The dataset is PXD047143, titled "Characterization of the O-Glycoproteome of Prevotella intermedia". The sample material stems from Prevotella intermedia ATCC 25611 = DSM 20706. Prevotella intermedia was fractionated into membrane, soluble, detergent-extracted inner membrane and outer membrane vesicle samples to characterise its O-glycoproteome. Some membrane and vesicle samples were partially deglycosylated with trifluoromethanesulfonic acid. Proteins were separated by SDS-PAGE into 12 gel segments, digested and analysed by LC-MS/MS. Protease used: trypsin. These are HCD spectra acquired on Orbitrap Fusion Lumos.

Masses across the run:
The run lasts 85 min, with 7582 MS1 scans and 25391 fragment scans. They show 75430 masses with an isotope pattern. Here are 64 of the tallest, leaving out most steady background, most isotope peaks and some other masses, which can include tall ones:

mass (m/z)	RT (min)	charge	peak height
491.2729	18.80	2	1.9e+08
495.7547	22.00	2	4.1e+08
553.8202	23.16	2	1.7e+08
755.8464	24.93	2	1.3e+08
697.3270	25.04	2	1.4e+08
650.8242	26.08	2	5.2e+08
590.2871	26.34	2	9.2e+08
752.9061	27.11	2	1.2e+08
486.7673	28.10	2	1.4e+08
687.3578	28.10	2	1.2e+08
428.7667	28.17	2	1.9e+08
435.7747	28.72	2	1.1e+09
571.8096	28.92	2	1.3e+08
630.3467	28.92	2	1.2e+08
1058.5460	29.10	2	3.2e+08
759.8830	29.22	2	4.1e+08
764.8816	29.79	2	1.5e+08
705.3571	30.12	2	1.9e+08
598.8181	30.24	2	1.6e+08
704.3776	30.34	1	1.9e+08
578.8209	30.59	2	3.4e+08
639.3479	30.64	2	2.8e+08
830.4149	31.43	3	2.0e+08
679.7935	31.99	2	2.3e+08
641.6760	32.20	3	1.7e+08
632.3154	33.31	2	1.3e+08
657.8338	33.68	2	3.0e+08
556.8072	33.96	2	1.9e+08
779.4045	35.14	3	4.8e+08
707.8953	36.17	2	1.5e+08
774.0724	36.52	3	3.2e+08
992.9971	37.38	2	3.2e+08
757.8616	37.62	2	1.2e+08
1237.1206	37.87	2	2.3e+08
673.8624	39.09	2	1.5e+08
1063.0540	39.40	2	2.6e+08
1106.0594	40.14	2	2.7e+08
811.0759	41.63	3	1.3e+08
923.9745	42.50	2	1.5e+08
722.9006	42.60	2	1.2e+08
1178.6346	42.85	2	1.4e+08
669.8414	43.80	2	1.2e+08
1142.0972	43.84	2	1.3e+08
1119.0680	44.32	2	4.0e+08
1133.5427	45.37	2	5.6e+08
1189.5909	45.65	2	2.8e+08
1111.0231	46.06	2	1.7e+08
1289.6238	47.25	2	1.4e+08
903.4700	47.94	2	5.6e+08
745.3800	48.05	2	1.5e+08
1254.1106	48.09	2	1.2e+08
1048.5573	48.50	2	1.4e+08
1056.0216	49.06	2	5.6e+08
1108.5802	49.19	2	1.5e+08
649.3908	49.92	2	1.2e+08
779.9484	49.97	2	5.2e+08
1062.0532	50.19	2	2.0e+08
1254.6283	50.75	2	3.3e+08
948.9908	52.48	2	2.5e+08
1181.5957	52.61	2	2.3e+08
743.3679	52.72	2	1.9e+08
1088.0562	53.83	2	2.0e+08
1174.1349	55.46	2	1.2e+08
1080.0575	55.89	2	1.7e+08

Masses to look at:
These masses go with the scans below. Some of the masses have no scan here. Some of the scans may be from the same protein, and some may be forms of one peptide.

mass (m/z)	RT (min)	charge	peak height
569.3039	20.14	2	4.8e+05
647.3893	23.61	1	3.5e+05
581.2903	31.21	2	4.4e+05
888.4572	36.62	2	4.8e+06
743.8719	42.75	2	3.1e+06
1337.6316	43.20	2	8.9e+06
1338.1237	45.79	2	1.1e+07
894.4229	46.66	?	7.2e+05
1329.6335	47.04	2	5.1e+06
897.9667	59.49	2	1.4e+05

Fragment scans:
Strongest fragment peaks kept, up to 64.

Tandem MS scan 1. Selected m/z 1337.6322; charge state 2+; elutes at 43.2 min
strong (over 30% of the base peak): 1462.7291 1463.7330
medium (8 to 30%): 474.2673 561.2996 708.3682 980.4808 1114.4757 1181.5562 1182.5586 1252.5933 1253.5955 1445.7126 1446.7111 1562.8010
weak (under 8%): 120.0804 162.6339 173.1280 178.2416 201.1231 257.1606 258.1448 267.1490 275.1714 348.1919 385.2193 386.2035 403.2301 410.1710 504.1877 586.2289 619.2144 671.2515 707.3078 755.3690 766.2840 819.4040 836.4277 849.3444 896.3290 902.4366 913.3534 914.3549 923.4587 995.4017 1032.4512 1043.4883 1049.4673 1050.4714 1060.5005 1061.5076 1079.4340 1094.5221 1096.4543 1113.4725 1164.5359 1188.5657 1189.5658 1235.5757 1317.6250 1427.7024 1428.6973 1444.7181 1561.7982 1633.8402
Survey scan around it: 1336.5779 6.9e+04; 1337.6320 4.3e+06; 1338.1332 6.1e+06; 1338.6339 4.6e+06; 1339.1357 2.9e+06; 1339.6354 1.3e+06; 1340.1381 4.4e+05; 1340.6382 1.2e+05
Rank 1: TVFFDNM[Oxidation]GNAVPLASNGSQFSAQQK
Chance of being right: 0.99
Also possible: nothing close
Peaks accounted for: [(120.0804, "immonium F"), (173.1280, "a2"), (201.1231, "b2"), (257.1606, "y2-H2O"), (258.1448, "y2-NH3"), (275.1714, "y2"), (348.1919, "b3"), (385.2193, "y3-H2O"), (386.2035, "y3-NH3"), (403.2301, "y3"), (410.1710, "int FFD"), (474.2673, "y4"), (561.2996, "y5"), (707.3078, "b6-NH3"), (708.3682, "y6"), (819.4040, "y7-NH3"), (836.4277, "y7"), (923.4587, "y8"), (980.4808, "y9"), (1049.4673, "b10-CH4SO"), (1050.4714, "b10-CH4SO 13C"), (1094.5221, "y10"), (1113.4725, "b10"), (1164.5359, "y11-NH3"), (1181.5562, "y11"), (1182.5586, "y11 13C"), (1235.5757, "y12-NH3"), (1252.5933, "y12"), (1253.5955, "y12 13C"), (1444.7181, "y14-H2O"), (1445.7126, "y14-NH3"), (1446.7111, "y14-NH3 13C"), (1462.7291, "y14"), (1463.7330, "y14 13C"), (1561.7982, "y15"), (1562.8010, "y15 13C")]

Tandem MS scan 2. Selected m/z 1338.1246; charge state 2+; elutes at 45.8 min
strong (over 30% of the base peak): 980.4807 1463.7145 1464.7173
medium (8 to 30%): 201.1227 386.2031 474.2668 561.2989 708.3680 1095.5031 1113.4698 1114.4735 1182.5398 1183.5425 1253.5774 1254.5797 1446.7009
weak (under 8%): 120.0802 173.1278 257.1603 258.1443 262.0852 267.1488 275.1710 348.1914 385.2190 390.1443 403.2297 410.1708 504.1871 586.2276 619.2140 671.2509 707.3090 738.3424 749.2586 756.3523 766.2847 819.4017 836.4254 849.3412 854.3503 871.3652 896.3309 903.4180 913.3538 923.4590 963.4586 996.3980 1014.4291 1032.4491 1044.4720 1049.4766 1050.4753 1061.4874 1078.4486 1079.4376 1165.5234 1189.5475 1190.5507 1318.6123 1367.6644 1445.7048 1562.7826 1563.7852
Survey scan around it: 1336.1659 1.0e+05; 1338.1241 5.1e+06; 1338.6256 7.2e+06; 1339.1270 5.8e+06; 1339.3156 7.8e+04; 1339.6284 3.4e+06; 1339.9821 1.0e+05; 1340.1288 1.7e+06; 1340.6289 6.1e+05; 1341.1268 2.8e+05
Against scan 1, this peptide measures about 0.98 Da heavier. Shared peaks include that scan's y2, y3, y4, y5, y6, y7, y8 and y9. Moved by the same mass: that scan's y10 to 1095.5031, y11 to 1182.5398, y12 to 1253.5774, y14 to 1463.7145, y15 to 1562.7826.
Rank 1: TVFFDNM[Oxidation]GNAVPLASN[Deamidated]GSQFSAQQK
Chance of being right: 0.99
Also possible: nothing close
Peaks accounted for: [(120.0802, "immonium F"), (173.1278, "a2"), (201.1227, "b2"), (257.1603, "y2-H2O"), (258.1443, "y2-NH3"), (262.0852, "int NM[Oxidation]"), (275.1710, "y2"), (348.1914, "b3"), (385.2190, "y3-H2O"), (386.2031, "y3-NH3"), (390.1443, "int M[Oxidation]GNA"), (403.2297, "y3"), (410.1708, "int FFD"), (474.2668, "y4"), (561.2989, "y5"), (707.3090, "b6-NH3"), (708.3680, "y6"), (819.4017, "y7-NH3"), (836.4254, "y7"), (871.3652, "b7"), (923.4590, "y8"), (963.4586, "y9-NH3"), (980.4807, "y9"), (1095.5031, "y10"), (1113.4698, "b10"), (1114.4735, "b10 13C"), (1182.5398, "y11"), (1183.5425, "y11 13C"), (1253.5774, "y12"), (1254.5797, "y12 13C"), (1445.7048, "y14-H2O"), (1463.7145, "y14"), (1464.7173, "y14 13C"), (1562.7826, "y15"), (1563.7852, "y15 13C")]

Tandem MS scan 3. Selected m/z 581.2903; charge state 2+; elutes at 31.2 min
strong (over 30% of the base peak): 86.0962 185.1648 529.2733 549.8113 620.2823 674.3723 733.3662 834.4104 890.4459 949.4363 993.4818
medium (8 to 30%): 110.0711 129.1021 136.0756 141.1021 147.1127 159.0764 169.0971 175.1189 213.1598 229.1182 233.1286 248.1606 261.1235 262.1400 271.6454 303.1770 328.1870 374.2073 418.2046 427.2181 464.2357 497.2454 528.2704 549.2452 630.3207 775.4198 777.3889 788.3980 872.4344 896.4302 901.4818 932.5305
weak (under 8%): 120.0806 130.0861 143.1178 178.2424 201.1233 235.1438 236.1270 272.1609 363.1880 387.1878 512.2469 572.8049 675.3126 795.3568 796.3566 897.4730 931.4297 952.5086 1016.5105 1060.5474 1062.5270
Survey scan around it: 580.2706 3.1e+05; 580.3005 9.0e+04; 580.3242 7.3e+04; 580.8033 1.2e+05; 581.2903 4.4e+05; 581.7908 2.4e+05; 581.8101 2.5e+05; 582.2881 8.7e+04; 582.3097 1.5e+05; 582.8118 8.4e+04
Rank 1: PAPYIAMGADR
Chance of being right: 0.99
Also possible: nothing close
Peaks accounted for: [(86.0962, "immonium L/I"), (136.0756, "immonium Y"), (141.1021, "a2"), (169.0971, "b2"), (175.1189, "y1"), (374.2073, "int PYI"), (418.2046, "y4"), (497.2454, "y9++"), (549.2452, "y5"), (620.2823, "y6"), (733.3662, "y7"), (872.4344, "b9"), (896.4302, "y8"), (993.4818, "y9")]

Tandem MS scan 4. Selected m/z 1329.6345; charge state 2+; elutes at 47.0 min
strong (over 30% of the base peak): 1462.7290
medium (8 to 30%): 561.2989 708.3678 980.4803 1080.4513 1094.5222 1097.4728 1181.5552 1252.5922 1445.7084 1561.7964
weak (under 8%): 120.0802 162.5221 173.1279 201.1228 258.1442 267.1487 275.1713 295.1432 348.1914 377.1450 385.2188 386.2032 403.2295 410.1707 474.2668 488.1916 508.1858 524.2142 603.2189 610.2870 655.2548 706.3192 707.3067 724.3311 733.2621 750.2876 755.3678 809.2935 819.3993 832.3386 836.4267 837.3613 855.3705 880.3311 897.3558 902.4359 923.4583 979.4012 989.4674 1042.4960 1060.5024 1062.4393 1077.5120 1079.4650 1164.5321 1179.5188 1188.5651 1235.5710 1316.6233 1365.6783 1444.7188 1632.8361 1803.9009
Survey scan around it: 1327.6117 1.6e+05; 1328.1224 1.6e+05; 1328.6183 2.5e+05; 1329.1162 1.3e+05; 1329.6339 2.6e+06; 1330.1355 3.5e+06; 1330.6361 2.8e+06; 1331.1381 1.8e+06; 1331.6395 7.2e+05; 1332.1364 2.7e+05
Relative to scan 1, this peptide measures about 16.00 Da lighter. The peaks in common include scan 1's y7, y8, y9, y10, y11, y12, y14 and y15. Moved by the same mass: that scan's b10 to 1097.4728.
Rank 1: TVFFDNMGNAVPLASNGSQFSAQQK
Chance of being right: 0.99
Also possible: nothing close
Peaks accounted for: [(120.0802, "immonium F"), (173.1279, "a2"), (201.1228, "b2"), (258.1442, "y2-NH3"), (267.1487, "int FF-CO"), (275.1713, "y2"), (295.1432, "int FF"), (348.1914, "b3"), (377.1450, "int FDN"), (385.2188, "y3-H2O"), (386.2032, "y3-NH3"), (403.2295, "y3"), (410.1707, "int FFD"), (474.2668, "y4"), (508.1858, "int FDNM"), (524.2142, "int FFDN"), (561.2989, "y5"), (610.2870, "b5"), (706.3192, "b6-H2O"), (707.3067, "b6-NH3"), (708.3678, "y6"), (724.3311, "b6"), (819.3993, "y7-NH3"), (836.4267, "y7"), (837.3613, "b7-H2O"), (855.3705, "b7"), (923.4583, "y8"), (980.4803, "y9"), (1079.4650, "b10-H2O"), (1080.4513, "b10-NH3"), (1094.5222, "y10"), (1097.4728, "b10"), (1164.5321, "y11-NH3"), (1179.5188, "b11-NH3"), (1181.5552, "y11"), (1235.5710, "y12-NH3"), (1252.5922, "y12"), (1365.6783, "y13"), (1444.7188, "y14-H2O"), (1445.7084, "y14-NH3"), (1462.7290, "y14"), (1561.7964, "y15"), (1632.8361, "y16"), (1803.9009, "y18")]

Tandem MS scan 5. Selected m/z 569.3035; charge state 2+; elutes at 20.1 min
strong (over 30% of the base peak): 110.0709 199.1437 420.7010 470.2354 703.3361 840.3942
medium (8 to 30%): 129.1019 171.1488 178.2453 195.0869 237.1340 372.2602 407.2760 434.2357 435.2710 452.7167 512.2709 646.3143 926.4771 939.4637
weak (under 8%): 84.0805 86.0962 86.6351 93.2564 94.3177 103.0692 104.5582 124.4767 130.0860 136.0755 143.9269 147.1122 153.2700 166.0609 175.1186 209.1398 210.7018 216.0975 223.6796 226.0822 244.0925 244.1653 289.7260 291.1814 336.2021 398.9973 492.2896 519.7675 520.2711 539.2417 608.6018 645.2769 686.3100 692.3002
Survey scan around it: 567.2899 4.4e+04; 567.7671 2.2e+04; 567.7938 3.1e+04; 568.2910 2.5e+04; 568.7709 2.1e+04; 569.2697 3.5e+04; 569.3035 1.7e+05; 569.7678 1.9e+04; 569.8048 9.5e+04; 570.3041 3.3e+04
Rank 1: VVVHGPDGTTR
Chance of being right: 0.99
Also possible: nothing close
Peaks accounted for: [(110.0709, "immonium H"), (171.1488, "a2"), (175.1186, "y1"), (195.0869, "int HG"), (199.1437, "b2"), (209.1398, "int VH-CO"), (237.1340, "int VH"), (336.2021, "int VVH"), (407.2760, "a4"), (420.7010, "y8++"), (434.2357, "y4"), (435.2710, "b4"), (470.2354, "y9++"), (492.2896, "b5"), (519.7675, "y10++"), (646.3143, "y6"), (686.3100, "y7-NH3"), (703.3361, "y7"), (840.3942, "y8"), (939.4637, "y9")]

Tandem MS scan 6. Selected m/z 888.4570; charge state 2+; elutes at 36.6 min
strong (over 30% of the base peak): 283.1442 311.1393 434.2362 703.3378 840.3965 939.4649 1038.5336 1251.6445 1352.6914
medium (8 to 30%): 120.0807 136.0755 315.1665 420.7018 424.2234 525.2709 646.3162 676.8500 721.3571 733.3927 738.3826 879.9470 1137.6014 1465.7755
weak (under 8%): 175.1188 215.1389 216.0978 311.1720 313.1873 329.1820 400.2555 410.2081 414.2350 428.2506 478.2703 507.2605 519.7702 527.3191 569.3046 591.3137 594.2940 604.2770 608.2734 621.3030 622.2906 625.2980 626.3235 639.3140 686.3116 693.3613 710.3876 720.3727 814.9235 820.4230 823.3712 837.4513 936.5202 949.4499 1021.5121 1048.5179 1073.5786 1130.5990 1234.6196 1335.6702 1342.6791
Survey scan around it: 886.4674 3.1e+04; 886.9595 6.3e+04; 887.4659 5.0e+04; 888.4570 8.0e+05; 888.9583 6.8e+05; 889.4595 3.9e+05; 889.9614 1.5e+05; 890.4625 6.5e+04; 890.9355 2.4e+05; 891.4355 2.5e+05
Against scan 5, the neutral mass is about 638.31 Da heavier. Recurring here: that scan's y1, y4, y6, y7, y8, y8++, y9 and y10++. Shifted by that mass: scan 5's b2 to 837.4513 (b7 here), b4 to 1073.5786 (b9 here), b5 to 1130.5990 (b10 here).
Rank 1: FYITNVVVHGPDGTTR
Chance of being right: 0.99
Also possible: nothing close
Peaks accounted for: [(120.0807, "immonium F"), (136.0755, "immonium Y"), (175.1188, "y1"), (215.1389, "int IT"), (216.0978, "int TN"), (283.1442, "a2"), (311.1393, "b2"), (311.1720, "int ITN-H2O"), (313.1873, "int NVV"), (315.1665, "int TNV"), (329.1820, "int ITN"), (414.2350, "int TNVV"), (420.7018, "y8++"), (424.2234, "b3"), (428.2506, "int ITNV"), (434.2362, "y4"), (507.2605, "b4-H2O"), (519.7702, "y10++"), (525.2709, "b4"), (569.3046, "y11++"), (621.3030, "b5-H2O"), (622.2906, "b5-NH3"), (626.3235, "y12++"), (639.3140, "b5"), (646.3162, "y6"), (676.8500, "y13++"), (686.3116, "y7-NH3"), (703.3378, "y7"), (710.3876, "a6"), (720.3727, "b6-H2O"), (721.3571, "b6-NH3"), (733.3927, "y14++"), (738.3826, "b6"), (814.9235, "y15++"), (820.4230, "b7-NH3"), (823.3712, "y8-NH3"), (837.4513, "b7"), (840.3965, "y8"), (879.9470, "p-NH3++"), (936.5202, "b8"), (939.4649, "y9"), (1021.5121, "y10-NH3"), (1038.5336, "y10"), (1073.5786, "b9"), (1130.5990, "b10"), (1137.6014, "y11"), (1234.6196, "y12-NH3"), (1251.6445, "y12"), (1335.6702, "y13-NH3"), (1342.6791, "b12"), (1352.6914, "y13"), (1465.7755, "y14")]

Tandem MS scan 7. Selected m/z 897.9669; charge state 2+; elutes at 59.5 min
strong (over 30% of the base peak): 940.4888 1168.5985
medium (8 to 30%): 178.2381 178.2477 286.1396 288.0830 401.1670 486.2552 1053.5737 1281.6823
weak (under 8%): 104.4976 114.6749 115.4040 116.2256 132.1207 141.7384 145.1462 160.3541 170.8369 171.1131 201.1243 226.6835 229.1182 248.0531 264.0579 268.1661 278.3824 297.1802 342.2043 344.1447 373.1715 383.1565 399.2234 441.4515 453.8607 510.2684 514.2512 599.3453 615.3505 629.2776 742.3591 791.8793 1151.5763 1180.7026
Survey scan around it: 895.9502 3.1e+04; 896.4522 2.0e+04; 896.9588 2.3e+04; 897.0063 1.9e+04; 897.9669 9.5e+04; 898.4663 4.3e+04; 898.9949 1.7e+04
Rank 1: IDDGLLDIPFSVTSFR
Chance of being right: 0.99
Also possible: nothing close
Peaks accounted for: [(171.1131, "int GL"), (201.1243, "a2"), (229.1182, "b2"), (286.1396, "int DGL"), (288.0830, "int DDG"), (342.2043, "int LLD"), (344.1447, "b3"), (373.1715, "a4"), (383.1565, "b4-H2O"), (399.2234, "int DGLL"), (401.1670, "b4"), (486.2552, "a5"), (510.2684, "y4"), (514.2512, "b5"), (742.3591, "b7"), (940.4888, "y8"), (1053.5737, "y9"), (1151.5763, "y10-NH3"), (1168.5985, "y10"), (1281.6823, "y11")]

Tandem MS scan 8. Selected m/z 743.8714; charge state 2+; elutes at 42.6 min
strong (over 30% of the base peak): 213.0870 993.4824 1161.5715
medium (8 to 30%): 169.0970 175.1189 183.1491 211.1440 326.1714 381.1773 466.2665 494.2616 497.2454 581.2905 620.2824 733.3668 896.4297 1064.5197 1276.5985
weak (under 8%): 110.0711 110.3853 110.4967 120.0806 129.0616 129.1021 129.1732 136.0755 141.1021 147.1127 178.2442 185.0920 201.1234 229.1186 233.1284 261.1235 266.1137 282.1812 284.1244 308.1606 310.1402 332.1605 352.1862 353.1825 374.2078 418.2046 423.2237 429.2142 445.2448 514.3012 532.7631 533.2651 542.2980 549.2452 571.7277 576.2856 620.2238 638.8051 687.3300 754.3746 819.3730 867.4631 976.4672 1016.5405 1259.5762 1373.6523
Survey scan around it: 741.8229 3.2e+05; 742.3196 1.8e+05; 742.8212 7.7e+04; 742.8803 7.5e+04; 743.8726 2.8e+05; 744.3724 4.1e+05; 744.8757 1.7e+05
Compared with scan 3, this peptide measures about 325.16 Da heavier. Shared peaks include that scan's y1, y4, y5, y6, y7, y8, y9 and y9++. Shifted by that mass: scan 3's b2 to 494.2616 (b5 here).
Rank 1: LPDPAPYIAMGADR
Chance of being right: 0.99
Also possible: nothing close
Peaks accounted for: [(136.0755, "immonium Y"), (141.1021, "int PA-CO"), (169.0970, "int PA"), (175.1189, "y1"), (183.1491, "a2"), (185.0920, "int PD-CO"), (211.1440, "b2"), (213.0870, "int PD"), (233.1284, "int PY-CO"), (261.1235, "int PY"), (284.1244, "int DPA"), (308.1606, "b3-H2O"), (310.1402, "int PDP"), (326.1714, "b3"), (332.1605, "int APY"), (374.2078, "int PYI"), (381.1773, "int PDPA"), (418.2046, "y4"), (423.2237, "b4"), (429.2142, "int PAPY"), (445.2448, "int APYI"), (466.2665, "a5"), (494.2616, "b5"), (497.2454, "y9++"), (532.7631, "y10++"), (533.2651, "y10++ 13C"), (542.2980, "int PAPYI"), (549.2452, "y5"), (576.2856, "int PYIAM"), (581.2905, "y11++"), (620.2824, "y6"), (638.8051, "y12++"), (687.3300, "y13++"), (733.3668, "y7"), (754.3746, "b7"), (867.4631, "b8"), (896.4297, "y8"), (993.4824, "y9"), (1064.5197, "y10"), (1161.5715, "y11"), (1259.5762, "y12-NH3"), (1276.5985, "y12"), (1373.6523, "y13")]

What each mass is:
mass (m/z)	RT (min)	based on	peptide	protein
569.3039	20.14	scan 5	VVVHGPDGTTR	Gliding motility protein GldM (A0A2G9IHS1)
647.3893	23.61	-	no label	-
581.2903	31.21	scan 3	PAPYIAMGADR	Gliding motility protein GldM (A0A2G9IHS1)
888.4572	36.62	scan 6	FYITNVVVHGPDGTTR	Gliding motility protein GldM (A0A2G9IHS1)
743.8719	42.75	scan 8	LPDPAPYIAMGADR	Gliding motility protein GldM (A0A2G9IHS1)
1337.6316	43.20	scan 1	TVFFDNM[Oxidation]GNAVPLASNGSQFSAQQK	Gliding motility protein GldM (A0A2G9IHS1)
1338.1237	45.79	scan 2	TVFFDNM[Oxidation]GNAVPLASN[Deamidated]GSQFSAQQK	Gliding motility protein GldM (A0A2G9IHS1)
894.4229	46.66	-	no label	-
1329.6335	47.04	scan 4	TVFFDNMGNAVPLASNGSQFSAQQK	Gliding motility protein GldM (A0A2G9IHS1)
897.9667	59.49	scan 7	IDDGLLDIPFSVTSFR	Gliding motility protein GldM (A0A2G9IHS1)

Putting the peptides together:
- Scans 1, 2, 3, 4, 5, 6, 7 and 8: 6 peptides of Gliding motility protein GldM (CTM58_06745, A0A2G9IHS1). These scans cover residues 416-429, 450-490 and 502-517 of its 529 residues.